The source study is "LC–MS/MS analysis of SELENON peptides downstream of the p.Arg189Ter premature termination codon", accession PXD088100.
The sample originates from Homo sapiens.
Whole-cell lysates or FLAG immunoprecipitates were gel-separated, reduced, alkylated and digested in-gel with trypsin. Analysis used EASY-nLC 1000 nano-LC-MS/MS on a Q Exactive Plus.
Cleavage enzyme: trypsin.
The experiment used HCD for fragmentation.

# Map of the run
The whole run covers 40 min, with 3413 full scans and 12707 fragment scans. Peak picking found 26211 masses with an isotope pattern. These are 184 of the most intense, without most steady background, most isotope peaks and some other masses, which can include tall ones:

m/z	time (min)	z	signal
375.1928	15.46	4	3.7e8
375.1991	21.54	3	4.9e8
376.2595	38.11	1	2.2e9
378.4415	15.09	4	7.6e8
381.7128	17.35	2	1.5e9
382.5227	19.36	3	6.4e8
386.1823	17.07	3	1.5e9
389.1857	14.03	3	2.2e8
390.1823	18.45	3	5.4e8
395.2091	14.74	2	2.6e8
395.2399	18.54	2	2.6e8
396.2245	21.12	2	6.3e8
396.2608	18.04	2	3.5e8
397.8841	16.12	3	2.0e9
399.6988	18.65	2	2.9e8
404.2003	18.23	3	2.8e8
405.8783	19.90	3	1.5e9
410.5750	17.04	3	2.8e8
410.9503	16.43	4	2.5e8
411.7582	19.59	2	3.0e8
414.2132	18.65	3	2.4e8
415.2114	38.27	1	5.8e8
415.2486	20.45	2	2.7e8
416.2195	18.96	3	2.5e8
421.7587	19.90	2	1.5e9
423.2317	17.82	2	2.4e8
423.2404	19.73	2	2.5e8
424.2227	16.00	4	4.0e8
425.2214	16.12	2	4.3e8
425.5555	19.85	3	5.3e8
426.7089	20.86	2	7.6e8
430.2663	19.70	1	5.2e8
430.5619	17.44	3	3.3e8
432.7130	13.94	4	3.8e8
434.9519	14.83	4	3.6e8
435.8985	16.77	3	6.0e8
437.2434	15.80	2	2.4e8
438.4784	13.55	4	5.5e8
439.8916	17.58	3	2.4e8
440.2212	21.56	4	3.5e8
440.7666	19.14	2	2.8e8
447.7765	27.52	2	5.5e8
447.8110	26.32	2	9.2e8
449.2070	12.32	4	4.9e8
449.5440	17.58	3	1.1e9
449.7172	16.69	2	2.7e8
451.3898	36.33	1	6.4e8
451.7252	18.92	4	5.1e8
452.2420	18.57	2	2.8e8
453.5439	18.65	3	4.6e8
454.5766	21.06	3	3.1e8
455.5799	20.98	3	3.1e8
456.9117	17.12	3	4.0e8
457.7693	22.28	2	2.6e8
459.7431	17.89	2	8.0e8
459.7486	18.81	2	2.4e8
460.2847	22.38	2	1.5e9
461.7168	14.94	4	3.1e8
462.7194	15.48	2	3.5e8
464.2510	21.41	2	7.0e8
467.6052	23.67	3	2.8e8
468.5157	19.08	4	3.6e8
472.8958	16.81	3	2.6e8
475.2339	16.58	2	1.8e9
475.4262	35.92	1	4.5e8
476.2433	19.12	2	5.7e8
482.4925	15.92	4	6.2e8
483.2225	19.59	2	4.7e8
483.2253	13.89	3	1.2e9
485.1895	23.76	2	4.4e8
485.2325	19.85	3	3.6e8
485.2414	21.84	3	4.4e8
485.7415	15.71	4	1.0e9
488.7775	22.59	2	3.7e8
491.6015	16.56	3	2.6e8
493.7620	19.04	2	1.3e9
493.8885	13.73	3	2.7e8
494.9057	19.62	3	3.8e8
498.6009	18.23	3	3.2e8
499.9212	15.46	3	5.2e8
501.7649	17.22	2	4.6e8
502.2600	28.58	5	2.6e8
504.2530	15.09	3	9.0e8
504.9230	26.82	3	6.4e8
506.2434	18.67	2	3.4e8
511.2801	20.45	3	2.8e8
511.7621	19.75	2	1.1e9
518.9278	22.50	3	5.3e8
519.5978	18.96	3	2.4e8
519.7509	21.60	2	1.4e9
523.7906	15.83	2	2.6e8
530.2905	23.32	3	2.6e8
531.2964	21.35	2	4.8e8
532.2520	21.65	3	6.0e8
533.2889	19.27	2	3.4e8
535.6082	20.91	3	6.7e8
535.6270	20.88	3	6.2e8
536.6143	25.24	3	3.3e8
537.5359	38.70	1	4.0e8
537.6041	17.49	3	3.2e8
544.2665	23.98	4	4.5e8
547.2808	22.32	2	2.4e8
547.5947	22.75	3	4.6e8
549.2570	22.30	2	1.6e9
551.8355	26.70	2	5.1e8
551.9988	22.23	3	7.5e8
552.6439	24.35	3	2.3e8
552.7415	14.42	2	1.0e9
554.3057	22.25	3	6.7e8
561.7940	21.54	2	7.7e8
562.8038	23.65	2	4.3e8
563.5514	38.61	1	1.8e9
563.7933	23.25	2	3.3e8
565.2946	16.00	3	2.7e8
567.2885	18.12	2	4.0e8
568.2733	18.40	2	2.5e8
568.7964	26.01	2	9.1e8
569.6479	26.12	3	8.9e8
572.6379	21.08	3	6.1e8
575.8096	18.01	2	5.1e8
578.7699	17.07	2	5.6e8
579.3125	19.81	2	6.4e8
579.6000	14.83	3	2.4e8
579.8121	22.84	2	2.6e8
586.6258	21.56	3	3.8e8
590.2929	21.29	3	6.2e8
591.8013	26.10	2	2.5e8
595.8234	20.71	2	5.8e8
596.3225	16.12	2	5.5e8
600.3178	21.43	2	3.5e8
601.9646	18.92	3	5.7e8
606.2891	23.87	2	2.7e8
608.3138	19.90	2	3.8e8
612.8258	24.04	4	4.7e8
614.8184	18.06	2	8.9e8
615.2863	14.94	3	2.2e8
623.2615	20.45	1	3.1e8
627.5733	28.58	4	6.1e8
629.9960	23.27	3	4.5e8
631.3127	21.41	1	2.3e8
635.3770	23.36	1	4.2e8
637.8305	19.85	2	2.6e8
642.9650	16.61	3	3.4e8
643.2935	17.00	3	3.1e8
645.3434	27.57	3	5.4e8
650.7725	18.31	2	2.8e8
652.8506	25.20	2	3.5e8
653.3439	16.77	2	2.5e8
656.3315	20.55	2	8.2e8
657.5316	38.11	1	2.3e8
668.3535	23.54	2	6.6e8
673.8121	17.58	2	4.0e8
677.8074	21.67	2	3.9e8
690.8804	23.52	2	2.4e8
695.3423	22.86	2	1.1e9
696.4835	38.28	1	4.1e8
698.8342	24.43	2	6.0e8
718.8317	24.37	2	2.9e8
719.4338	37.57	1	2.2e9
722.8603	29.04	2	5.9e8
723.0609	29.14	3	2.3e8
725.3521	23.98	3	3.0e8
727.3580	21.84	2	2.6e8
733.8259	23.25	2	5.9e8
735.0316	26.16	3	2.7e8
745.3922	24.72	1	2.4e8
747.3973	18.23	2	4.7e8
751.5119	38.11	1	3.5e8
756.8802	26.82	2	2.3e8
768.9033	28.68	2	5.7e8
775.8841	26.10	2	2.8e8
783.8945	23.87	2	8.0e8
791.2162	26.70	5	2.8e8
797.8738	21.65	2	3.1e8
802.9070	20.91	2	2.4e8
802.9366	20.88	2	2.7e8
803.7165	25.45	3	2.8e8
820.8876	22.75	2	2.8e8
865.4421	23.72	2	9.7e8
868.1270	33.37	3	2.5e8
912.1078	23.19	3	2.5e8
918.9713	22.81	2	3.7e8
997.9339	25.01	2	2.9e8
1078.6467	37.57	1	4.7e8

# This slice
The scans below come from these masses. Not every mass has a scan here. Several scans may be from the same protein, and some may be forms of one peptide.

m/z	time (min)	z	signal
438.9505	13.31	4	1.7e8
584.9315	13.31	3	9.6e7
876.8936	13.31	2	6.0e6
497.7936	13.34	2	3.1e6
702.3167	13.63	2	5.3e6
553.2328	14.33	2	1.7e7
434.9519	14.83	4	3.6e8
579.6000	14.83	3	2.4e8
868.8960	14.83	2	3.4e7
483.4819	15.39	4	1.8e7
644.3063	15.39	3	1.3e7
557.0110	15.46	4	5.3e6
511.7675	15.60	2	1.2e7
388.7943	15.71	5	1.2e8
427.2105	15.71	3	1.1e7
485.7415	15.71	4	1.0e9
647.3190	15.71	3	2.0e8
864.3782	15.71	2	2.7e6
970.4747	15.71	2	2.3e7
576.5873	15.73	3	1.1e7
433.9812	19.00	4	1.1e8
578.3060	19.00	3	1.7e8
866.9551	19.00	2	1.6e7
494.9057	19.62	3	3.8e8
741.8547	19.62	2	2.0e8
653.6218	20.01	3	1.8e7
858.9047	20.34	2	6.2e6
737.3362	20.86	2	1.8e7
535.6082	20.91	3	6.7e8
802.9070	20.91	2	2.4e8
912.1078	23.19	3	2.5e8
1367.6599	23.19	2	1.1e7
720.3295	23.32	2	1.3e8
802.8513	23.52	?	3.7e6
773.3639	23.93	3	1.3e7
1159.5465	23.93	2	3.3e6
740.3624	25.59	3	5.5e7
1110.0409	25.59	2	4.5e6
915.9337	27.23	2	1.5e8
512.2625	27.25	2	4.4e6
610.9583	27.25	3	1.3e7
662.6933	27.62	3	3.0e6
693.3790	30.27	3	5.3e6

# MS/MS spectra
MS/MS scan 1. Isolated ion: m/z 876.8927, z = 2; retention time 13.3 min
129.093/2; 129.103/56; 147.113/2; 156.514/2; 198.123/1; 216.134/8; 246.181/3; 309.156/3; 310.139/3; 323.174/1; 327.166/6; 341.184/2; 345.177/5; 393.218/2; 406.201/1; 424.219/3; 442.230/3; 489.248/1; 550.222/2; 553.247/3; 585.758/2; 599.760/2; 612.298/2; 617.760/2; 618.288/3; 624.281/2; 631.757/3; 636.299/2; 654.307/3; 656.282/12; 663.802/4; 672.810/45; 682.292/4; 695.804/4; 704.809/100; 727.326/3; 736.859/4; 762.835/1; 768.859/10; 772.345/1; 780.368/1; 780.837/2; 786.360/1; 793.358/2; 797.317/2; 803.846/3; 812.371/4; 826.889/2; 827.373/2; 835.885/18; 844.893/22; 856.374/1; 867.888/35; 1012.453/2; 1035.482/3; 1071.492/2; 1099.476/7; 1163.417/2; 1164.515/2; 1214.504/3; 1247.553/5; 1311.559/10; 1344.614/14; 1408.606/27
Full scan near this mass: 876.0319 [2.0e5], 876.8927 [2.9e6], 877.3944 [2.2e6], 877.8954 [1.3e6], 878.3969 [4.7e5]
First choice: ESKPPDSSKDEC[Carbamidomethyl]M[Oxidation]VK
Confidence: almost certain
Source protein: Serotransferrin (TF, Q29443, Bos taurus), a common contaminant
What each peak is:
y1: 147.113
y2: 246.181
y3: 393.218
y4: 553.247
y5: 682.292
y6: 797.317
y8: 1012.453
y9: 1099.476
y10: 1214.504
y11: 1311.559
y11(2+): 656.282
y12: 1408.606
y12(2+): 704.809
y13(2+): 768.859
y14(2+): 812.371
b3: 345.177
b4: 442.230
b6: 654.307
b10: 1071.492
b14(2+): 803.846
y1-H2O: 129.103
y4-CH4SO: 489.248
y5-CH4SO: 618.288
y9-CH4SO: 1035.482
y11-CH4SO: 1247.553
y11-CH4SO(2+): 624.281
y12-CH4SO: 1344.614
y12-CH4SO(2+): 672.810
y12-H2O(2+): 695.804
y13-CH4SO(2+): 736.859
y14-CH4SO(2+): 780.368
b3-H2O: 327.166
b4-H2O: 424.219
b6-H2O: 636.299
parent-CH4SO(2+): 844.893
parent-H2O(2+): 867.888
int(SK-H2O): 198.123
int(SK): 216.134
int(PPD): 310.139
int(PPDSSK): 612.298

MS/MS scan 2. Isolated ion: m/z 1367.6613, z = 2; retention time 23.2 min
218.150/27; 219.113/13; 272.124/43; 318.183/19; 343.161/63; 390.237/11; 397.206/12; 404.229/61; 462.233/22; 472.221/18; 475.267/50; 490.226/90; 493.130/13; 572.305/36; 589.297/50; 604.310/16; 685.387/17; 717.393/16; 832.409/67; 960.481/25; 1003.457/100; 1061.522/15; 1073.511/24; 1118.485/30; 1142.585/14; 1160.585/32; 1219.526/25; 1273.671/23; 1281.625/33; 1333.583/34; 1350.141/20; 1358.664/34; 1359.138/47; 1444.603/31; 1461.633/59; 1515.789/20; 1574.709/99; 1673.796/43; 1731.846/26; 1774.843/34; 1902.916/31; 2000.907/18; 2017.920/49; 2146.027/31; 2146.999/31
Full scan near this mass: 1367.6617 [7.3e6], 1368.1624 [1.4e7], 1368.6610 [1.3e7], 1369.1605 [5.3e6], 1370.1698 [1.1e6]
First choice: GDVAFVKDQTVIQNTDGNNNEAWAK
Confidence: almost certain
Source protein: Serotransferrin (TF, Q29443, Bos taurus), a common contaminant
What each peak is:
y2: 218.150
y3: 404.229
y4: 475.267
y5: 604.310
y9: 1003.457
y10: 1118.485
y11: 1219.526
y12: 1333.583
y13: 1461.633
y14: 1574.709
y15: 1673.796
y16: 1774.843
y18: 2017.920
y19: 2146.027
y19(2+): 1073.511
y23(2+): 1281.625
b3: 272.124
b4: 343.161
b5: 490.226
b6: 589.297
b7: 717.393
b8: 832.409
b9: 960.481
b10: 1061.522
b11: 1160.585
b12: 1273.671
b14: 1515.789
b16: 1731.846
b18: 1902.916
y13-NH3: 1444.603
y18-NH3: 2000.907
b5-H2O: 472.221
b11-H2O: 1142.585
a5: 462.233
parent-H2O(2+): 1358.664
parent-NH3(2+): 1359.138
int(AF): 219.113
int(VAF): 318.183

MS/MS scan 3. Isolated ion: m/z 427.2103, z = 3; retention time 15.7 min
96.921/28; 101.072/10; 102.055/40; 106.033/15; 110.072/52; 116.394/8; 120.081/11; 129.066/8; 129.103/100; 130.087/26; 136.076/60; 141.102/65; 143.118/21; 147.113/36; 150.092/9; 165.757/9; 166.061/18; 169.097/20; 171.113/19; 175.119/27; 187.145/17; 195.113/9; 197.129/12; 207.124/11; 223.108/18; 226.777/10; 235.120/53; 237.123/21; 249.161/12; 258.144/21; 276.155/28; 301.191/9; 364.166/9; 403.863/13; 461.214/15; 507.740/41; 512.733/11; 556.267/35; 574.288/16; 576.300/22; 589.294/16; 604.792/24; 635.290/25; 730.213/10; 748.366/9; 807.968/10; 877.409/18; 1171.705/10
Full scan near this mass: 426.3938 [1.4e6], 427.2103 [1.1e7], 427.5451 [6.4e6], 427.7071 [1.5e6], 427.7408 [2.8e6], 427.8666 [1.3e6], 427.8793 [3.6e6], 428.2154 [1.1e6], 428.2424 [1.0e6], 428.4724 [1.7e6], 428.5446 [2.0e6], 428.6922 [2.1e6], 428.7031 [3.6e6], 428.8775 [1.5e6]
First choice: APPHELTEEEK
Confidence: almost certain
Source protein: Cytoplasmic dynein 1 intermediate chain 2 (DYNC1I2, Q13409)
What each peak is:
y1: 147.113
y2: 276.155
y5: 635.290
y6: 748.366
y7: 877.409
y8(2+): 507.740
y9(2+): 556.267
y10(2+): 604.792
b2: 169.097
y1-H2O: 129.103
y1-NH3: 130.087
y2-H2O: 258.144
a2: 141.102
int(PPHE): 461.214
immonium E: 102.055
immonium H: 110.072

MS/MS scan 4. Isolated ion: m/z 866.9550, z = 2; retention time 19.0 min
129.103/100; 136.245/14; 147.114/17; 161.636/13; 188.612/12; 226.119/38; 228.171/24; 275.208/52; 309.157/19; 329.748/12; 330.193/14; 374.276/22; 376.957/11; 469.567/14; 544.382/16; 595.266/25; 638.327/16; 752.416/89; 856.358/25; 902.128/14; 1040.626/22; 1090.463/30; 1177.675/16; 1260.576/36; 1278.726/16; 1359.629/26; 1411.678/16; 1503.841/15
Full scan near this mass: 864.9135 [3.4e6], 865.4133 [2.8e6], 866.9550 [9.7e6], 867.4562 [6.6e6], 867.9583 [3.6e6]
First choice: DNPQTHYYAVAVVKK
Confidence: almost certain
Source protein: Serotransferrin (TF, Q29443, Bos taurus), a common contaminant
What each peak is:
y1: 147.114
y2: 275.208
y3: 374.276
y5: 544.382
y9: 1040.626
y10: 1177.675
y11: 1278.726
y13: 1503.841
y13(2+): 752.416
b7: 856.358
b9: 1090.463
b10(2+): 595.266
b11: 1260.576
b12: 1359.629
y1-H2O: 129.103
int(PQ): 226.119
int(VK): 228.171

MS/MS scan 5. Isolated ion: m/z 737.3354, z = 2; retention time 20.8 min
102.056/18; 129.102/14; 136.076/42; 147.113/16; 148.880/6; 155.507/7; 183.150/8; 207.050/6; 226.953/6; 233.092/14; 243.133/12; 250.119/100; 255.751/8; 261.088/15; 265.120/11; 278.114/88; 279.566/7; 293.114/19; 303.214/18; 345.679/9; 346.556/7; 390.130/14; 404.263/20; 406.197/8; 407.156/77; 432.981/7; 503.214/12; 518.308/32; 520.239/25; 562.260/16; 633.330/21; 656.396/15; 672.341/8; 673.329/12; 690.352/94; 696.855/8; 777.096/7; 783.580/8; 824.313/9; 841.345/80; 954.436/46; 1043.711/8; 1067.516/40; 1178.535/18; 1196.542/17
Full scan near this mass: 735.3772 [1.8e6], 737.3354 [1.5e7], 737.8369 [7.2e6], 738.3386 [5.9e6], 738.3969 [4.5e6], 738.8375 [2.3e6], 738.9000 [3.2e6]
First choice: NYELLC[Trioxidation]GDNTRK
Confidence: highly likely
Source protein: Serotransferrin (TF, Q29443, Bos taurus), a common contaminant
What each peak is:
y1: 147.113
y2: 303.214
y3: 404.263
y4: 518.308
y6: 690.352
y6(2+): 345.679
y8: 954.436
y9: 1067.516
b2: 278.114
b3: 407.156
b4: 520.239
b5: 633.330
b7: 841.345
y1-H2O: 129.102
y6-H2O: 672.341
y6-NH3: 673.329
y10-H2O: 1178.535
b2-NH3: 261.088
b3-NH3: 390.130
b4-NH3: 503.214
b7-NH3: 824.313
a2: 250.119
int(EL): 243.133
int(YE-CO): 265.120
int(YE): 293.114
int(YEL): 406.197
immonium E: 102.056
immonium Y: 136.076

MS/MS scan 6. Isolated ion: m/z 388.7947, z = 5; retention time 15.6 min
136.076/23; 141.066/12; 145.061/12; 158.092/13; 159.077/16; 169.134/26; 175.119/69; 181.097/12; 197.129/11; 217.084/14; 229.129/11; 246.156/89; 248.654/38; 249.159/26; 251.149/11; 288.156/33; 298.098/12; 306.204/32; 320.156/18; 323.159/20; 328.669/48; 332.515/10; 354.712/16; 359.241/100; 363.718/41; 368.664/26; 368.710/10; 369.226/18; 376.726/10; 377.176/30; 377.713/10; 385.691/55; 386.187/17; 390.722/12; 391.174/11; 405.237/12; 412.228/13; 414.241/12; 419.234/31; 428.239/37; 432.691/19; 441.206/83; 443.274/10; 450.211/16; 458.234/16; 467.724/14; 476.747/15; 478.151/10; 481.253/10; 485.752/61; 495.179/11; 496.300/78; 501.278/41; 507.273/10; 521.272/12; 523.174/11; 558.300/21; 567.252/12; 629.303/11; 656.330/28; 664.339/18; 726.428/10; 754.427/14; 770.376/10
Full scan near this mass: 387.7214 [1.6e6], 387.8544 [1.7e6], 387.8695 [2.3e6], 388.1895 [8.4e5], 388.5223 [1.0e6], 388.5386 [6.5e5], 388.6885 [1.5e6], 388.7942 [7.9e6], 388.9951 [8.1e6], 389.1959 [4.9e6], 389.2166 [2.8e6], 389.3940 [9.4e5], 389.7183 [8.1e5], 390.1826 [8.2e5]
First choice: DGTRKPVTDAENC[Carbamidomethyl]HLAR
Confidence: almost certain
Source protein: Serotransferrin (TF, Q29443, Bos taurus), a common contaminant
What each peak is:
y1: 175.119
y2: 246.156
y3: 359.241
y4: 496.300
y4(2+): 248.654
y5: 656.330
y5(2+): 328.669
y6: 770.376
y6(2+): 385.691
y7(2+): 450.211
b5: 558.300
b7: 754.427
b7(2+): 377.713
b8(2+): 428.239
b9(2+): 485.752
b10(2+): 521.272
y1-NH3: 158.092
y2-NH3: 229.129
y5-NH3(2+): 320.156
y6-NH3(2+): 377.176
y7-H2O(2+): 441.206
b7-H2O(2+): 368.710
b8-H2O(2+): 419.234
b9-H2O(2+): 476.747
a2: 145.061
a7: 726.428
int(GT-H2O): 141.066
int(GT): 159.077
int(PV-CO): 169.134
int(PV): 197.129
int(TD): 217.084
int(HL): 251.149
int(C[Carbamidomethyl]H): 298.098
int(GTRK): 443.274

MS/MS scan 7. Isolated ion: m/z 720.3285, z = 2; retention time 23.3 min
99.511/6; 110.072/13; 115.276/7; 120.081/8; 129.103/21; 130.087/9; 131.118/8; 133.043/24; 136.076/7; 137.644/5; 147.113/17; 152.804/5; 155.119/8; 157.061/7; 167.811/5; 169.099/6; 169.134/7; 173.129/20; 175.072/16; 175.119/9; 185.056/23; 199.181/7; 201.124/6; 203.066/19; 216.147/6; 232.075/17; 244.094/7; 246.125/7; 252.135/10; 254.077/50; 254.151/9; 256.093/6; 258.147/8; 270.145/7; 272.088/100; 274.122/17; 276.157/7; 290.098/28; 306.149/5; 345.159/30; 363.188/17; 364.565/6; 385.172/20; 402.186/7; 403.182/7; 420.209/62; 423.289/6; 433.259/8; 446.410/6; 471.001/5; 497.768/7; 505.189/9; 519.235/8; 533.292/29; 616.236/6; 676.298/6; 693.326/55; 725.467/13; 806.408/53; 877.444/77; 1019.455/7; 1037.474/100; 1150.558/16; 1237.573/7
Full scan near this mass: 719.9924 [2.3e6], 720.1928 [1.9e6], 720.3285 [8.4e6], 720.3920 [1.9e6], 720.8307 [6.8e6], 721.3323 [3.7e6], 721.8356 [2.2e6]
First choice: N[Deamidated]SSLC[Carbamidomethyl]ALC[Carbamidomethyl]IGSEK
Confidence: almost certain
Source protein: Serotransferrin (TF, Q29443, Bos taurus), a common contaminant
What each peak is:
y1: 147.113
y2: 276.157
y3: 363.188
y4: 420.209
y5: 533.292
y6: 693.326
y7: 806.408
y8: 877.444
y9: 1037.474
y10: 1150.558
b2: 203.066
b3: 290.098
b4: 403.182
y1-H2O: 129.103
y1-NH3: 130.087
y2-H2O: 258.147
y6-NH3: 676.298
b2-H2O: 185.056
b3-H2O: 272.088
b4-H2O: 385.172
b6-H2O: 616.236
a2: 175.072
int(SL-CO): 173.129
int(SL): 201.124
int(C[Carbamidomethyl]A): 232.075
int(LC[Carbamidomethyl]-CO): 246.125
int(LC[Carbamidomethyl]): 274.122
int(LC[Carbamidomethyl]A): 345.159
int(C[Carbamidomethyl]ALC[Carbamidomethyl]): 505.189
immonium C(cam): 133.043

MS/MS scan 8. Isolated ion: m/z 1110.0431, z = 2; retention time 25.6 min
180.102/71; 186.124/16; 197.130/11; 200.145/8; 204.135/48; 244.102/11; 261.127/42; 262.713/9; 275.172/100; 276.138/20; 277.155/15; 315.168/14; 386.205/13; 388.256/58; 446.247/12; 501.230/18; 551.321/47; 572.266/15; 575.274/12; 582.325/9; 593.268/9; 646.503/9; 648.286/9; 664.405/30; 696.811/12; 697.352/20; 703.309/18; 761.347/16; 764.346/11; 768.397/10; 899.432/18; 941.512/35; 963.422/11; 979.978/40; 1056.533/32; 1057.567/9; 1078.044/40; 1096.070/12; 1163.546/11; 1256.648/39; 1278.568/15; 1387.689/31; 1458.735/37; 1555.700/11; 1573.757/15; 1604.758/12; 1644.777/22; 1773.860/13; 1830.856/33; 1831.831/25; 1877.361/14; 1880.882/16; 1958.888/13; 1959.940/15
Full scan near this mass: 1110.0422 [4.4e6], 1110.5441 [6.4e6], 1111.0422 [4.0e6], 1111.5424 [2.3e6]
First choice: IM[Oxidation]KGEADAMSLDGGYLYIAGK
Confidence: almost certain
Source protein: Serotransferrin (TF, Q29443, Bos taurus), a common contaminant
What each peak is:
y2: 204.135
y3: 275.172
y4: 388.256
y5: 551.321
y6: 664.405
y9: 941.512
y10: 1056.533
y12: 1256.648
y13: 1387.689
y14: 1458.735
y15: 1573.757
y16: 1644.777
y17: 1773.860
y18: 1830.856
y19(2+): 979.978
b2: 261.127
b4: 446.247
b7: 761.347
b9: 963.422
b11: 1163.546
b12: 1278.568
b14(2+): 696.811
b15: 1555.700
b17: 1831.831
y2-H2O: 186.124
b2-CH4SO: 197.130
b6-CH4SO: 582.325
b7-CH4SO: 697.352
b9-CH4SO: 899.432
b16-CH4SO: 1604.758
parent-CH4SO(2+): 1078.044
int(M[Oxidation]K): 276.138
int(YL): 277.155
int(KGE): 315.168
int(KGEA): 386.205

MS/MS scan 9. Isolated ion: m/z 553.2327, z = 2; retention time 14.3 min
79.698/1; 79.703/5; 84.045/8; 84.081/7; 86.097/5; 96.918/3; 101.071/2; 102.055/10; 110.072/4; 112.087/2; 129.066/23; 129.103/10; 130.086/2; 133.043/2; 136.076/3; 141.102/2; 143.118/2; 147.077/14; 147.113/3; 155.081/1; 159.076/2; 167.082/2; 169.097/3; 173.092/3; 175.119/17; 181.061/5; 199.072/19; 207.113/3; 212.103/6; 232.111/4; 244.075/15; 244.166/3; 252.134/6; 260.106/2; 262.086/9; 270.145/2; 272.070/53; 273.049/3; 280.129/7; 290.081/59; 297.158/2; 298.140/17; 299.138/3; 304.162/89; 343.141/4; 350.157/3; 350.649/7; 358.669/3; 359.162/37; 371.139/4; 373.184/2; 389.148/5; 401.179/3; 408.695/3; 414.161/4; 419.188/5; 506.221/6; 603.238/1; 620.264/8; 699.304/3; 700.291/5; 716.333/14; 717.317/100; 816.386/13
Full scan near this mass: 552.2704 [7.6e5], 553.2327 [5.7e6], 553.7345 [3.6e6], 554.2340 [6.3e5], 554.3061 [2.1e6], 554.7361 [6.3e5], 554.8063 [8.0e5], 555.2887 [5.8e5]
First choice: EC[Carbamidomethyl]VPNSN[Deamidated]ER
Confidence: almost certain
Source protein: Serotransferrin (TF, Q29443, Bos taurus), a common contaminant
What each peak is:
y1: 175.119
y2: 304.162
y3: 419.188
y4: 506.221
y5: 620.264
y6: 717.317
y6(2+): 359.162
y7: 816.386
y7(2+): 408.695
b2: 290.081
b3: 389.148
y3-H2O: 401.179
y5-NH3: 603.238
y6-H2O: 699.304
y6-NH3: 700.291
y6-H2O(2+): 350.157
y6-NH3(2+): 350.649
b2-H2O: 272.070
b3-H2O: 371.139
a1: 102.055
a2: 262.086
int(PN): 212.103
int(C[Carbamidomethyl]V-CO): 232.111
int(C[Carbamidomethyl]V): 260.106
int(PNS): 299.138
int(PNSN[Deamidated]): 414.161
immonium E-H2O: 84.045
immonium R-NH3: 112.087
immonium C(cam): 133.043

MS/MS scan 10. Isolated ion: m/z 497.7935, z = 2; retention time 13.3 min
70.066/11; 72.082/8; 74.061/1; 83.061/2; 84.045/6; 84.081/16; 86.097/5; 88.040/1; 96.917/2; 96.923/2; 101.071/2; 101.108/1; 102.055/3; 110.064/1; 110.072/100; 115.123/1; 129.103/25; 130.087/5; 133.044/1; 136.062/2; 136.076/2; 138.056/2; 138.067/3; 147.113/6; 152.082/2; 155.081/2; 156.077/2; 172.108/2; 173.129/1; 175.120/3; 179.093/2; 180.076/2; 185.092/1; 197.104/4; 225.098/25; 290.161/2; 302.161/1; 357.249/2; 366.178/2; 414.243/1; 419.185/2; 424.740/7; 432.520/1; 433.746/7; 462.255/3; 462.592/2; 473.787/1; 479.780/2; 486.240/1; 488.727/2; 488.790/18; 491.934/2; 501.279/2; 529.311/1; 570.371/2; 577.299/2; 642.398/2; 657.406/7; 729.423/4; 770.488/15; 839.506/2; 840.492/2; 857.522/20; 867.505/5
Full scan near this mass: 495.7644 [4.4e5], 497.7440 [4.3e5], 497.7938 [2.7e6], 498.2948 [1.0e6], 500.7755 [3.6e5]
First choice: HSLSGRPLK
Confidence: almost certain
Source protein: Heterogeneous nuclear ribonucleoprotein M (HNRNPM, P52272)
What each peak is:
y1: 147.113
y3: 357.249
y5: 570.371
y6: 657.406
y7: 770.488
y8: 857.522
b2: 225.098
b8(2+): 424.740
y1-H2O: 129.103
y1-NH3: 130.087
y8-H2O: 839.506
y8-NH3: 840.492
a2: 197.104
parent-H2O(2+): 488.790
int(LSGR): 414.243
immonium P: 70.066
immonium K-NH3: 84.081
immonium L/I: 86.097
immonium K: 101.108
immonium H: 110.072

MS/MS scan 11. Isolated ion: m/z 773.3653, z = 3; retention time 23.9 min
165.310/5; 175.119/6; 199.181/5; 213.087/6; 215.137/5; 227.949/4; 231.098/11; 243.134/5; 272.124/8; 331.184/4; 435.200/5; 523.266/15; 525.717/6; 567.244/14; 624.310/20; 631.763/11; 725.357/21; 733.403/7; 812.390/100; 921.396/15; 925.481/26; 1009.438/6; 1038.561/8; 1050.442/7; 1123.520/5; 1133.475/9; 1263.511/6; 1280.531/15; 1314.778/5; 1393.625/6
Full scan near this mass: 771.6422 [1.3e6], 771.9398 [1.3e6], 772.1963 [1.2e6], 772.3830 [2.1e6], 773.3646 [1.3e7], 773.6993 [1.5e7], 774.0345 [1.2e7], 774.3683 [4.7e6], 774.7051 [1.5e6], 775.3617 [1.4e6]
First choice: DGVNKDYEETELISTTANYR
Confidence: almost certain
Source protein: Protein Red (IK, Q13123)
What each peak is:
y1: 175.119
y4: 523.266
y5: 624.310
y6: 725.357
y7: 812.390
y8: 925.481
y9: 1038.561
b3: 272.124
b8: 921.396
b9: 1050.442
b9(2+): 525.717
b11: 1280.531
b12: 1393.625
y3-NH3: 435.200
b10-H2O: 1133.475
b10-H2O(2+): 567.244
b11-NH3: 1263.511
b11-H2O(2+): 631.763
int(ET-H2O): 213.087
int(EL-CO): 215.137
int(ET): 231.098
int(EL): 243.134

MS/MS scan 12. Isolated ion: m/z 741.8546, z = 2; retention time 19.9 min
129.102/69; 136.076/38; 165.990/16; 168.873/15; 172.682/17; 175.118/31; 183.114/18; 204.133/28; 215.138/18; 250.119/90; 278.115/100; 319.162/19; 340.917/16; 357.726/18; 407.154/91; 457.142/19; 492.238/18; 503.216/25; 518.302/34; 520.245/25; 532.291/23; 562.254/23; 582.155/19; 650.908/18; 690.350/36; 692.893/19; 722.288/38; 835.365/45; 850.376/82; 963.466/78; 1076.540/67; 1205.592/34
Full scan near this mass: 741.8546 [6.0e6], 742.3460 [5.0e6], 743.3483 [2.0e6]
Relative to scan 5, the neutral mass is about 9.04 Da heavier. Recurring here: scan 5's b2, b3, b4, y4 and y6. Moved by the same mass: scan 5's b7 to 850.376, y8 to 963.466, y9 to 1076.540.
First choice: NYELLC[Carbamidomethyl]GDNTRK
Confidence: almost certain
Source protein: Serotransferrin (TF, Q29443, Bos taurus), a common contaminant
What each peak is:
y4: 518.302
y6: 690.350
y8: 963.466
y9: 1076.540
y10: 1205.592
b2: 278.115
b3: 407.154
b4: 520.245
b7: 850.376
y1-H2O: 129.102
b4-NH3: 503.216
a2: 250.119
immonium Y: 136.076

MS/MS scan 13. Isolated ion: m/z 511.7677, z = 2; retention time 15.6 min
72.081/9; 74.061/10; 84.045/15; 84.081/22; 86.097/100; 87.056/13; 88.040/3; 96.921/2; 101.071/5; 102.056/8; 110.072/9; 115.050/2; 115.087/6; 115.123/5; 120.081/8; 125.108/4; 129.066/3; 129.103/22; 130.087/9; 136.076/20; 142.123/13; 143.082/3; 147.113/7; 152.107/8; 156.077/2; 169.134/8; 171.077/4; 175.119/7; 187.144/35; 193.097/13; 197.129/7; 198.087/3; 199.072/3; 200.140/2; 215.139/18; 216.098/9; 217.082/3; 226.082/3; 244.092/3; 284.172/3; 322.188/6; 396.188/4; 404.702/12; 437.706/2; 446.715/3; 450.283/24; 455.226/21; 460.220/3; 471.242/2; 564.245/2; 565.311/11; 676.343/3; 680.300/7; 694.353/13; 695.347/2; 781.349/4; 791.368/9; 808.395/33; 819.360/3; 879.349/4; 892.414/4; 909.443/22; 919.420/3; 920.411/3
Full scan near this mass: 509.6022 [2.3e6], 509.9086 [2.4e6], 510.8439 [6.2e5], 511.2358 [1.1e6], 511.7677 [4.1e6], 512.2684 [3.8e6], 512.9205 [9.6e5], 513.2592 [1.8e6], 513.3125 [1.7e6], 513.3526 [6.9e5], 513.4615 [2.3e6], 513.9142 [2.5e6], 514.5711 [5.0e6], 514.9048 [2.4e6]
First choice: LTNEDFRK
Confidence: almost certain
Source protein: Protein Red (IK, Q13123)
What each peak is:
y1: 147.113
y3: 450.283
y4: 565.311
y5: 694.353
y6: 808.395
y6(2+): 404.702
y7: 909.443
y7(2+): 455.226
b2: 215.139
y1-H2O: 129.103
y1-NH3: 130.087
y5-H2O: 676.343
y6-NH3: 791.368
y6-NH3(2+): 396.188
y7-NH3: 892.414
y7-NH3(2+): 446.715
b2-H2O: 197.129
a2: 187.144
int(TN-H2O): 198.087
int(TN): 216.098
int(NE-H2O): 226.082
int(NE): 244.092
immonium T: 74.061
immonium E-H2O: 84.045
immonium K-NH3: 84.081
immonium L/I: 86.097
immonium N: 87.056
immonium D: 88.040
immonium E: 102.056
immonium F: 120.081

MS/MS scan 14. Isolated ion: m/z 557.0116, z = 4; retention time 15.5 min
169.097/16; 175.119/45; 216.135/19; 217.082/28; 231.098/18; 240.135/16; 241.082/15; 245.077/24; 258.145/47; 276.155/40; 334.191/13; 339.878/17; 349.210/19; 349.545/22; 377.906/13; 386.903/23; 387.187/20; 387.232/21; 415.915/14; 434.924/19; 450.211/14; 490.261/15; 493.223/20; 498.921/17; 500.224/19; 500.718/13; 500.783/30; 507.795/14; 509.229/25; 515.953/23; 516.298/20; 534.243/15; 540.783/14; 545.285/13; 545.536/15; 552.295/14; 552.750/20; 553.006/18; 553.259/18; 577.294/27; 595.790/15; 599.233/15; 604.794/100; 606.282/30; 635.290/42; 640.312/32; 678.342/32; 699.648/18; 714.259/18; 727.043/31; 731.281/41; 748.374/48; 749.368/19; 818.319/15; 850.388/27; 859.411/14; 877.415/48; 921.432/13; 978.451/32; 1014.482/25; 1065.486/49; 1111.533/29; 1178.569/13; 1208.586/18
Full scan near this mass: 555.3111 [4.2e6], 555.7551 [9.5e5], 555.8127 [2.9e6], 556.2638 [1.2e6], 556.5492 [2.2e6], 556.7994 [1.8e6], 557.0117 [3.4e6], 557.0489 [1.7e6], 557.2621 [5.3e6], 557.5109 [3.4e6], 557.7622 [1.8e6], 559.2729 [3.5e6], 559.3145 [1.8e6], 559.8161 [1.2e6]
Against scan 3, this peptide measures about 945.41 Da heavier. The peaks in common include that scan's y2, y5, y6, y7 and y10(2+).
First choice: KDEENDSKAPPHELTEEEK
Confidence: almost certain
Source protein: Cytoplasmic dynein 1 intermediate chain 2 (DYNC1I2, Q13409)
What each peak is:
y2: 276.155
y4: 534.243
y5: 635.290
y6: 748.374
y7: 877.415
y8: 1014.482
y9: 1111.533
y10: 1208.586
y10(2+): 604.794
y11(2+): 640.312
y13(3+): 498.921
y18(3+): 699.648
b6: 731.281
b7: 818.319
b9(2+): 509.229
b11(2+): 606.282
b12(3+): 450.211
b13(3+): 493.223
y2-H2O: 258.145
y3-H2O: 387.187
y7-H2O: 859.411
y10-H2O(2+): 595.790
b5-NH3: 599.233
b6-NH3: 714.259
b9-H2O(2+): 500.224
b9-NH3(2+): 500.718
a2: 216.135
parent-NH3(4+): 552.750
int(AP): 169.097
int(DE-CO): 217.082
int(TE): 231.098
int(DE): 245.077
parent-NH3(4+) M+1: 553.006
parent-NH3(4+) M+2: 553.259

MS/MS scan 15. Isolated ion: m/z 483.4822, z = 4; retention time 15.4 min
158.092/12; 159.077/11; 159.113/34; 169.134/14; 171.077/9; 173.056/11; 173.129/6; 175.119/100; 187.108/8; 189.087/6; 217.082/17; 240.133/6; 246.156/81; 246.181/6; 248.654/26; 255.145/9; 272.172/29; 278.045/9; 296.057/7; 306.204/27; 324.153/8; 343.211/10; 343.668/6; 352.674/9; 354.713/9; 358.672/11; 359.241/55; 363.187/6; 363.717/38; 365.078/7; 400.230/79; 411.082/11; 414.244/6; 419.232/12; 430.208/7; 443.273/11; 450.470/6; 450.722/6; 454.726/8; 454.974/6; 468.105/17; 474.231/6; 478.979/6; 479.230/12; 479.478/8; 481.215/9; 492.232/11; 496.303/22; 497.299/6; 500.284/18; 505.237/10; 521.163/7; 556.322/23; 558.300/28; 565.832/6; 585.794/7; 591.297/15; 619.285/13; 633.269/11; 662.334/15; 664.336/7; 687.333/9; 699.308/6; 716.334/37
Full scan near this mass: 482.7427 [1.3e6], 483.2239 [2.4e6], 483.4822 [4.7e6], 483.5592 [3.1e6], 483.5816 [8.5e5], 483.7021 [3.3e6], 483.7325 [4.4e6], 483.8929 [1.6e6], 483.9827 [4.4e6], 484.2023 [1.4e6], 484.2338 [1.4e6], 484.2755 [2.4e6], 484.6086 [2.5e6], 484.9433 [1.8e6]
Against scan 6, this peptide measures about 9.04 Da lighter. Shared peaks include that scan's b5, y1, y2, y3, y4 and y4(2+). Shifted by that mass, divided by the ion's charge: scan 6's y5(2+) to 324.153.
First choice: DGTRKPVTDAENC[Trioxidation]HLAR
Confidence: highly likely
Source protein: Serotransferrin (TF, Q29443, Bos taurus), a common contaminant
What each peak is:
y1: 175.119
y2: 246.156
y3: 359.241
y4: 496.303
y4(2+): 248.654
y5(2+): 324.153
y8(2+): 481.215
y16(4+): 454.726
b2: 173.056
b4: 430.208
b5: 558.300
b11(2+): 585.794
y1-NH3: 158.092
b8-H2O(2+): 419.232
parent-H2O(4+): 478.979
parent-NH3(4+): 479.230
int(GTRK): 443.273
y16(4+) M+1: 454.974
parent-NH3(4+) M+1: 479.478

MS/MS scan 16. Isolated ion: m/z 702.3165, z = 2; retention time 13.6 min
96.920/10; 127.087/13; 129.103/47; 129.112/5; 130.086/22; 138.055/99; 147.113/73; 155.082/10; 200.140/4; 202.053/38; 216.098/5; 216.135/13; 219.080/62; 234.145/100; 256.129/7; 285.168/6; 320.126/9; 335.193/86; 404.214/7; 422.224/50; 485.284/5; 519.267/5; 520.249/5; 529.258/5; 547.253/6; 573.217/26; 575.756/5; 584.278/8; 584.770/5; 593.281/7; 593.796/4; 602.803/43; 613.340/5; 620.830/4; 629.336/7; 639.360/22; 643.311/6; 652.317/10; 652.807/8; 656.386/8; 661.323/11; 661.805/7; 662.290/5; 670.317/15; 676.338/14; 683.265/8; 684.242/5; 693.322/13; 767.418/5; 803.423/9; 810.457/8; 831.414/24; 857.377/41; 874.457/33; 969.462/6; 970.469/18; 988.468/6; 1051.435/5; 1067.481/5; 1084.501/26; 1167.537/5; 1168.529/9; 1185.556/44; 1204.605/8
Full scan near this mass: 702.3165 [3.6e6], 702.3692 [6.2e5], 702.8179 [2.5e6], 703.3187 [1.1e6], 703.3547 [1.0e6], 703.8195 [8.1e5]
First choice: AM[Oxidation]TNLRQC[Trioxidation]STSK
Confidence: highly likely
Source protein: Serotransferrin (TF, Q29443, Bos taurus), a common contaminant
What each peak is:
y1: 147.113
y2: 234.145
y3: 335.193
y4: 422.224
y5: 573.217
y7: 857.377
y8: 970.469
y9: 1084.501
y10: 1185.556
y10(2+): 593.281
b2: 219.080
b3: 320.126
b5: 547.253
b7: 831.414
y1-H2O: 129.103
y1-NH3: 130.086
y2-H2O: 216.135
y4-H2O: 404.214
y6-H2O: 683.265
y6-NH3: 684.242
y9-NH3: 1067.481
y10-H2O: 1167.537
y10-NH3: 1168.529
y10-H2O(2+): 584.278
y10-NH3(2+): 584.770
b2-CH4SO: 155.082
b3-CH4SO: 256.129
b6-CH4SO: 639.360
b7-CH4SO: 767.418
b9-H2O: 1051.435
a7: 803.423
parent-CH4SO(2+): 670.317
int(TN): 216.098
int(RQ): 285.168
int(TNLR): 485.284

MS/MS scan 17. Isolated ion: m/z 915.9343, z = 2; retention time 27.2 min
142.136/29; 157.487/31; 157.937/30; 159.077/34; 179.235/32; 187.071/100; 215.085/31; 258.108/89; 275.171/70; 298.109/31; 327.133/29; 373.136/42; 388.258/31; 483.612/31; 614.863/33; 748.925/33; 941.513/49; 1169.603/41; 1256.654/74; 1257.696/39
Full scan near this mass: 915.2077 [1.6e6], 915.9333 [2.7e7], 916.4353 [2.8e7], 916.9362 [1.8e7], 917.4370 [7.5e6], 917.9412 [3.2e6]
Compared with scan 8, the neutral mass is about 388.22 Da lighter. Shared peaks include scan 8's y3, y4, y9 and y12. Shifted by that mass: that scan's b7 to 373.136 (b4 here).
First choice: GEADAMSLDGGYLYIAGK
Confidence: highly likely
Source protein: Serotransferrin (TF, Q29443, Bos taurus), a common contaminant
What each peak is:
y3: 275.171
y4: 388.258
y9: 941.513
y12: 1256.654
b2: 187.071
b3: 258.108
b4: 373.136
a2: 159.077

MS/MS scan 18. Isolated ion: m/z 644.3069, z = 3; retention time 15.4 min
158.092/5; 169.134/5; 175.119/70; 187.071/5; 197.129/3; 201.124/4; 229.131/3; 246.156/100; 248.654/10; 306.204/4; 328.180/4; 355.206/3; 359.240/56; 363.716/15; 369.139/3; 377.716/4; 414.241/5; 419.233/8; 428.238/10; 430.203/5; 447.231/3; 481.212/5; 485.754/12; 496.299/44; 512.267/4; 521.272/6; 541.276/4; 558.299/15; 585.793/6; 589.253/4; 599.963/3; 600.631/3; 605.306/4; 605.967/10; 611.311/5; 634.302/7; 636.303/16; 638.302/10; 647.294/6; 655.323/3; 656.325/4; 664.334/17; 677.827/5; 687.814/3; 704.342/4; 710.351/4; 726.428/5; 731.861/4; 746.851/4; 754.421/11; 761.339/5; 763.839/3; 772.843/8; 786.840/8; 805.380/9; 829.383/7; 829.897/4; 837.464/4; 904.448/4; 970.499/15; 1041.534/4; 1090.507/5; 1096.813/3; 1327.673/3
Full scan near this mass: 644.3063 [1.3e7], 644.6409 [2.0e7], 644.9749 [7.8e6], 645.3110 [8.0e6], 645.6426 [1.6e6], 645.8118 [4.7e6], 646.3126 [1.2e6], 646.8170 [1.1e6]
Same neutral mass as scan 15, in a different charge state and at about the same time. The peaks in common include that scan's b5, b11(2+), y1, y2, y3, y4, y4(2+) and y8(2+).
First choice: DGTRKPVTDAENC[Trioxidation]HLAR
Confidence: highly likely
Source protein: Serotransferrin (TF, Q29443, Bos taurus), a common contaminant
What each peak is:
y1: 175.119
y2: 246.156
y3: 359.240
y4: 496.299
y4(2+): 248.654
y5: 647.294
y6: 761.339
y8(2+): 481.212
y10(2+): 589.253
y16(3+): 605.967
b4: 430.203
b5: 558.299
b6(2+): 328.180
b7: 754.421
b7(2+): 377.716
b8(2+): 428.238
b9: 970.499
b9(2+): 485.754
b10: 1041.534
b10(2+): 521.272
b11(2+): 585.793
b14(2+): 786.840
y1-NH3: 158.092
y2-NH3: 229.131
b5-NH3: 541.276
b8-H2O: 837.464
b8-H2O(2+): 419.233
b10-H2O(2+): 512.267
b12-NH3(2+): 634.302
a7: 726.428
parent-H2O(3+): 638.302
int(PV-CO): 169.134
int(DA): 187.071
int(PV): 197.129
int(VT): 201.124

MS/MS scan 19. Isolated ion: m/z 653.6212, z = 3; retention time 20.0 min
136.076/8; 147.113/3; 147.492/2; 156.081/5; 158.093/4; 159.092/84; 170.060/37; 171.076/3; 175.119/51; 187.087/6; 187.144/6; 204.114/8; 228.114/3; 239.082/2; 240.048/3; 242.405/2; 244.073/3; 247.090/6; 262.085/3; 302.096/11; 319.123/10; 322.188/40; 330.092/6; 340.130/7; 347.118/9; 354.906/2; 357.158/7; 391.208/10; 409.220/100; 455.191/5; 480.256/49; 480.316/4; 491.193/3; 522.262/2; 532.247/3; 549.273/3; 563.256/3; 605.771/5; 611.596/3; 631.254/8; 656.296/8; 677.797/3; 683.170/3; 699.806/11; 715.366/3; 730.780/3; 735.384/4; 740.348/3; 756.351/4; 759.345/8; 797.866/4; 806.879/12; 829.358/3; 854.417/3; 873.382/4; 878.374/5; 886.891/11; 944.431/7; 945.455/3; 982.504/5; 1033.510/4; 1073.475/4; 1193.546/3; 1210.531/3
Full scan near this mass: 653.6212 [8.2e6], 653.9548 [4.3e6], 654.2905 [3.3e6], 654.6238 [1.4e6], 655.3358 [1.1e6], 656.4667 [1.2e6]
First choice: WC[Carbamidomethyl]TISTHEANKC[Trioxidation]ASFR
Confidence: highly likely
Source protein: Serotransferrin (TF, Q29443, Bos taurus), a common contaminant
What each peak is:
y1: 175.119
y2: 322.188
y3: 409.220
y4: 480.256
y5: 631.254
y6: 759.345
y7: 873.382
y8: 944.431
y9: 1073.475
y10: 1210.531
y10(2+): 605.771
y11(2+): 656.296
y12(2+): 699.806
y13(2+): 756.351
y14(2+): 806.879
y15(2+): 886.891
b2: 347.118
y1-NH3: 158.093
y3-H2O: 391.208
y14-H2O(2+): 797.866
y15-NH3(2+): 878.374
a2: 319.123
int(C[Carbamidomethyl]T-H2O): 244.073
int(C[Carbamidomethyl]T): 262.085
int(STHE): 455.191
immonium W: 159.092

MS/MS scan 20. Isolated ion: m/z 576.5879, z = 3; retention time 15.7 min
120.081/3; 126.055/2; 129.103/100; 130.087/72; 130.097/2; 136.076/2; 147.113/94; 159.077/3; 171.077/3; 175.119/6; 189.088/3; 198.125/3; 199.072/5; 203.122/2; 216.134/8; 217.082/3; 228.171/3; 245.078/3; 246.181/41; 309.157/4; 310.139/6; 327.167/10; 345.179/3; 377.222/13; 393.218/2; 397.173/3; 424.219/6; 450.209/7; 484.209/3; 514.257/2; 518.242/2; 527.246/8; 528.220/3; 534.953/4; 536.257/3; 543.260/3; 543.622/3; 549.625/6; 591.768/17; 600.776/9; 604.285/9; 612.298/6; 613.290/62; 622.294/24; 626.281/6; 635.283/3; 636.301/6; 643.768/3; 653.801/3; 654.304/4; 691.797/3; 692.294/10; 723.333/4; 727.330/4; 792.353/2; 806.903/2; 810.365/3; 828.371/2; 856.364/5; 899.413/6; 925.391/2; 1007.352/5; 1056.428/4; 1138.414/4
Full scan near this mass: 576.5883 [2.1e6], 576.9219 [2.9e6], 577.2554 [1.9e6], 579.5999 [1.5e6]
Compared with scan 1, the neutral mass is about 25.03 Da lighter. The peaks in common include scan 1's b3, b6, y1 and y2. Moved by the same mass, divided by the ion's charge: scan 1's y4 to 528.220, y11(2+) to 643.768, y12(2+) to 692.294.
First choice: ESKPPDSSKDEC[Trioxidation]MVK
Confidence: highly likely
Source protein: Serotransferrin (TF, Q29443, Bos taurus), a common contaminant
What each peak is:
y1: 147.113
y2: 246.181
y3: 377.222
y4: 528.220
y11(2+): 643.768
y12(2+): 692.294
b2: 217.082
b3: 345.179
b6: 654.304
b8: 828.371
b10(2+): 536.257
b11(2+): 600.776
y1-H2O: 129.103
y1-NH3: 130.087
y2-H2O: 228.171
y9-H2O: 1056.428
b2-H2O: 199.072
b3-H2O: 327.167
b4-H2O: 424.219
b6-H2O: 636.301
b7-H2O: 723.333
b8-H2O: 810.365
b10-H2O(2+): 527.246
b11-H2O(2+): 591.768
a2: 189.088
int(SK-H2O): 198.125
int(SK): 216.134
int(DE): 245.078
int(PPD): 310.139
int(PPDS): 397.173
int(PPDSSK): 612.298

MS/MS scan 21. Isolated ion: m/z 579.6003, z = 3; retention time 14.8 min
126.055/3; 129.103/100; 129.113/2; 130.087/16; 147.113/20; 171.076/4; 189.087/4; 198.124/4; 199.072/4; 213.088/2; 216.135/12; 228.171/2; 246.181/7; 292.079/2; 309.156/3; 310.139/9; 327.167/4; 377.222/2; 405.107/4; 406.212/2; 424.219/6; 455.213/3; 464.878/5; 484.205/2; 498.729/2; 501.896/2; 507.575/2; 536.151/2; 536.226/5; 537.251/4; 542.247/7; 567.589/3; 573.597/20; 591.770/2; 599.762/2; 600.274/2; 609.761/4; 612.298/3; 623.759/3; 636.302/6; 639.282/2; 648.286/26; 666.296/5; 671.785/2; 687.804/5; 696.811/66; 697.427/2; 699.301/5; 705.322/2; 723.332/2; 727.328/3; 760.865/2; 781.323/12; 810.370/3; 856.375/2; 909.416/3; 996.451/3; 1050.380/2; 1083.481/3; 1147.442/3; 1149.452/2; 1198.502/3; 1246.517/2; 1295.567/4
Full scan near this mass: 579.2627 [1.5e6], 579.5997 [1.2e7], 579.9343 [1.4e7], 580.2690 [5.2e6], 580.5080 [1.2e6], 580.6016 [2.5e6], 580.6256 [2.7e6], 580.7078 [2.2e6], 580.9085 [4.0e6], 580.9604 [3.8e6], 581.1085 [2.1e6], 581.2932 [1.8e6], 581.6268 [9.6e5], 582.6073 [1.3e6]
Against scan 20, this peptide measures about 9.04 Da heavier. The peaks in common include scan 20's y1, y2 and y3. Shifted by that mass, divided by the ion's charge: that scan's y4 to 537.251, y11(2+) to 648.286, y12(2+) to 696.811.
First choice: ESKPPDSSKDEC[Carbamidomethyl]MVK
Confidence: almost certain
Source protein: Serotransferrin (TF, Q29443, Bos taurus), a common contaminant
What each peak is:
y1: 147.113
y2: 246.181
y3: 377.222
y4: 537.251
y5: 666.296
y6: 781.323
y7: 909.416
y7(2+): 455.213
y8: 996.451
y8(2+): 498.729
y9: 1083.481
y9(2+): 542.247
y10: 1198.502
y10(2+): 599.762
y11: 1295.567
y11(2+): 648.286
y12(2+): 696.811
y12(3+): 464.878
y13(2+): 760.865
y13(3+): 507.575
y1-H2O: 129.103
y1-NH3: 130.087
y2-H2O: 228.171
y11-H2O(2+): 639.282
y12-H2O(2+): 687.804
b2-H2O: 199.072
b3-H2O: 327.167
b4-H2O: 424.219
b6-H2O: 636.302
b7-H2O: 723.332
b8-H2O: 810.370
b11-H2O(2+): 591.770
b12-H2O(2+): 671.785
a2: 189.087
parent-H2O(3+): 573.597
int(SK-H2O): 198.124
int(PD): 213.088
int(SK): 216.135
int(C[Carbamidomethyl]M): 292.079
int(PPD): 310.139
int(DEC[Carbamidomethyl]): 405.107
int(PPDSS): 484.205
int(DEC[Carbamidomethyl]M): 536.151
int(PPDSSK): 612.298

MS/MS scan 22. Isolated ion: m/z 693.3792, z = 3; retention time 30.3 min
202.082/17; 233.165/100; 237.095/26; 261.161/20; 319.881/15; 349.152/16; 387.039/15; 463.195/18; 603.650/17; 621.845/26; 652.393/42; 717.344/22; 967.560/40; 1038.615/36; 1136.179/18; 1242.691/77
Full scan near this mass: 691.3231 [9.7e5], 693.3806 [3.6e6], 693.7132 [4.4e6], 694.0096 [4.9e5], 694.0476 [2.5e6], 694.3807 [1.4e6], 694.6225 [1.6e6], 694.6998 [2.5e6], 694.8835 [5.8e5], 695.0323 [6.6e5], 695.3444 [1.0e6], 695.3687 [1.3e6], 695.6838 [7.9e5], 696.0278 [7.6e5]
First choice: FLNSGGFIGFATTIHQIVR
Confidence: highly likely
Source protein: Multifunctional procollagen lysine hydroxylase and glycosyltransferase LH3 (PLOD3, O60568)
What each peak is:
y5: 652.393
y8: 967.560
y9: 1038.615
y11: 1242.691
y11(2+): 621.845
b2: 261.161
a2: 233.165
int(NS): 202.082
int(SGGF): 349.152

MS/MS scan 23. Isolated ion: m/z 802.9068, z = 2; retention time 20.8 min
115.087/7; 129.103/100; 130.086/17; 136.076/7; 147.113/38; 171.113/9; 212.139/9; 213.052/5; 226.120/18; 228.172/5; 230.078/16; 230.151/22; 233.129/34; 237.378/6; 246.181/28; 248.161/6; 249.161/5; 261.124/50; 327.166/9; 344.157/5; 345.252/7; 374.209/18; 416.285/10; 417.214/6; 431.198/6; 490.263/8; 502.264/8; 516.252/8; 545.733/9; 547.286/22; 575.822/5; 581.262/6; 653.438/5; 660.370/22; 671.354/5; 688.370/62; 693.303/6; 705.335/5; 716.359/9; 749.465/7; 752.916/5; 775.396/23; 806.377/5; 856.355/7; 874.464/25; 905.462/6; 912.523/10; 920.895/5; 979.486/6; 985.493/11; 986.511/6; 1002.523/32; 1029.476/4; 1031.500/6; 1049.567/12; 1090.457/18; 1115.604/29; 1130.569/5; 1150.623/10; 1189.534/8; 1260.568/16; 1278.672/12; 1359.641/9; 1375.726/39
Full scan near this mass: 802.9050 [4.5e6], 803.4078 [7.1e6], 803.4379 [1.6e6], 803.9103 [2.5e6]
Relative to scan 4, the neutral mass is about 128.10 Da lighter. Recurring here: that scan's b7, b9, b11, b12 and y1. Shifted by that mass: scan 4's y3 to 246.181 (y2 here), y5 to 416.285 (y4 here), y9 to 912.523 (y8 here), y10 to 1049.567 (y9 here), y11 to 1150.623 (y10 here).
First choice: DNPQTHYYAVAVVK
Confidence: almost certain
Source protein: Serotransferrin (TF, Q29443, Bos taurus), a common contaminant
What each peak is:
y1: 147.113
y2: 246.181
y3: 345.252
y4: 416.285
y7: 749.465
y8: 912.523
y9: 1049.567
y10: 1150.623
y10(2+): 575.822
y11: 1278.672
y12: 1375.726
y12(2+): 688.370
b2: 230.078
b6: 693.303
b7: 856.355
b9: 1090.457
b9(2+): 545.733
b10: 1189.534
b11: 1260.568
b12: 1359.641
y1-H2O: 129.103
y1-NH3: 130.086
y2-H2O: 228.172
b2-NH3: 213.052
int(PQT): 327.166
immonium Y: 136.076
Apparently also in the isolation window: TKPYIQVDIGGGQTK, 2+, precursor 802.94. Ions: b2 230.151, y2 248.161, b4 490.263, y6 547.286, y7 660.370, y8 775.396, y9 874.464, y10 1002.523, b10 1115.604

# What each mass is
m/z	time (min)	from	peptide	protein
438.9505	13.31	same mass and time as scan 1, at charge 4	ESKPPDSSKDEC[Carbamidomethyl]M[Oxidation]VK	TF of Bos taurus, a contaminant
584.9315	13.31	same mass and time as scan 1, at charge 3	ESKPPDSSKDEC[Carbamidomethyl]M[Oxidation]VK	TF of Bos taurus, a contaminant
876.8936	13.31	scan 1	ESKPPDSSKDEC[Carbamidomethyl]M[Oxidation]VK	TF of Bos taurus, a contaminant
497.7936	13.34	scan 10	HSLSGRPLK	HNRNPM
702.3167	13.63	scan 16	AM[Oxidation]TNLRQC[Trioxidation]STSK	TF of Bos taurus, a contaminant
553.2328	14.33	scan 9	EC[Carbamidomethyl]VPNSN[Deamidated]ER	TF of Bos taurus, a contaminant
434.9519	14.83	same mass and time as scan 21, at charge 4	ESKPPDSSKDEC[Carbamidomethyl]MVK	TF of Bos taurus, a contaminant
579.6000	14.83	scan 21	ESKPPDSSKDEC[Carbamidomethyl]MVK	TF of Bos taurus, a contaminant
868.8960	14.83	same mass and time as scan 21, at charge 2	ESKPPDSSKDEC[Carbamidomethyl]MVK	TF of Bos taurus, a contaminant
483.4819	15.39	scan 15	DGTRKPVTDAENC[Trioxidation]HLAR	TF of Bos taurus, a contaminant
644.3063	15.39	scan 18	DGTRKPVTDAENC[Trioxidation]HLAR	TF of Bos taurus, a contaminant
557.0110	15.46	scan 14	KDEENDSKAPPHELTEEEK	DYNC1I2
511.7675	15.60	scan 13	LTNEDFRK	IK
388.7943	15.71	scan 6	DGTRKPVTDAENC[Carbamidomethyl]HLAR	TF of Bos taurus, a contaminant
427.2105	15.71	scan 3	APPHELTEEEK	DYNC1I2
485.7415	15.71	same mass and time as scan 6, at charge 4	DGTRKPVTDAENC[Carbamidomethyl]HLAR	TF of Bos taurus, a contaminant
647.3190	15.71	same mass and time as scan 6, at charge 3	DGTRKPVTDAENC[Carbamidomethyl]HLAR	TF of Bos taurus, a contaminant
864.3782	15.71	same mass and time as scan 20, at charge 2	ESKPPDSSKDEC[Trioxidation]MVK	TF of Bos taurus, a contaminant
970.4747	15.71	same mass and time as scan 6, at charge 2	DGTRKPVTDAENC[Carbamidomethyl]HLAR	TF of Bos taurus, a contaminant
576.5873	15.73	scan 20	ESKPPDSSKDEC[Trioxidation]MVK	TF of Bos taurus, a contaminant
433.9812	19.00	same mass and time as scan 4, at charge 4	DNPQTHYYAVAVVKK	TF of Bos taurus, a contaminant
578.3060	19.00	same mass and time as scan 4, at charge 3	DNPQTHYYAVAVVKK	TF of Bos taurus, a contaminant
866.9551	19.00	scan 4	DNPQTHYYAVAVVKK	TF of Bos taurus, a contaminant
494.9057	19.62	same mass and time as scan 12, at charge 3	NYELLC[Carbamidomethyl]GDNTRK	TF of Bos taurus, a contaminant
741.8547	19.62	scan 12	NYELLC[Carbamidomethyl]GDNTRK	TF of Bos taurus, a contaminant
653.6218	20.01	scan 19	WC[Carbamidomethyl]TISTHEANKC[Trioxidation]ASFR	TF of Bos taurus, a contaminant
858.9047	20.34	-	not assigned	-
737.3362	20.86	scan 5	NYELLC[Trioxidation]GDNTRK	TF of Bos taurus, a contaminant
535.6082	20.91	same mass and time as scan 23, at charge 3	DNPQTHYYAVAVVK	TF of Bos taurus, a contaminant
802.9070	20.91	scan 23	DNPQTHYYAVAVVK	TF of Bos taurus, a contaminant
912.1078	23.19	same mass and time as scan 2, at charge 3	GDVAFVKDQTVIQNTDGNNNEAWAK	TF of Bos taurus, a contaminant
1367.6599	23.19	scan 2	GDVAFVKDQTVIQNTDGNNNEAWAK	TF of Bos taurus, a contaminant
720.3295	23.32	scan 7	N[Deamidated]SSLC[Carbamidomethyl]ALC[Carbamidomethyl]IGSEK	TF of Bos taurus, a contaminant
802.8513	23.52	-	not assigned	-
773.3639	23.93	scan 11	DGVNKDYEETELISTTANYR	IK
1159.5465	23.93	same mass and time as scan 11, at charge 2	DGVNKDYEETELISTTANYR	IK
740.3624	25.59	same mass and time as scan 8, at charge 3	IM[Oxidation]KGEADAMSLDGGYLYIAGK	TF of Bos taurus, a contaminant
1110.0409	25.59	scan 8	IM[Oxidation]KGEADAMSLDGGYLYIAGK	TF of Bos taurus, a contaminant
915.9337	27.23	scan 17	GEADAMSLDGGYLYIAGK	TF of Bos taurus, a contaminant
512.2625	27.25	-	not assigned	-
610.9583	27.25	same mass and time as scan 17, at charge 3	GEADAMSLDGGYLYIAGK	TF of Bos taurus, a contaminant
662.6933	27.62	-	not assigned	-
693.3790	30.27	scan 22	FLNSGGFIGFATTIHQIVR	PLOD3

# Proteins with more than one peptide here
- Scans 1, 2, 4, 5, 6, 7, 8, 9, 12, 15, 16, 17, 18, 19, 20, 21 and 23: 12 peptides of Serotransferrin (TF, Q29443, Bos taurus), a common contaminant. These scans cover residues 27-42, 107-121, 245-256, 351-365, 403-423, 514-526, 531-539, 554-578, 591-607 and 683-694 of its 704 residues.
- Scans 3 and 14: 2 peptides of Cytoplasmic dynein 1 intermediate chain 2 (DYNC1I2, Q13409). These scans cover residues 195-213 of its 638 residues.
- Scans 11 and 13: 2 peptides of Protein Red (IK, Q13123). These scans cover residues 31-38 and 108-127 of its 557 residues.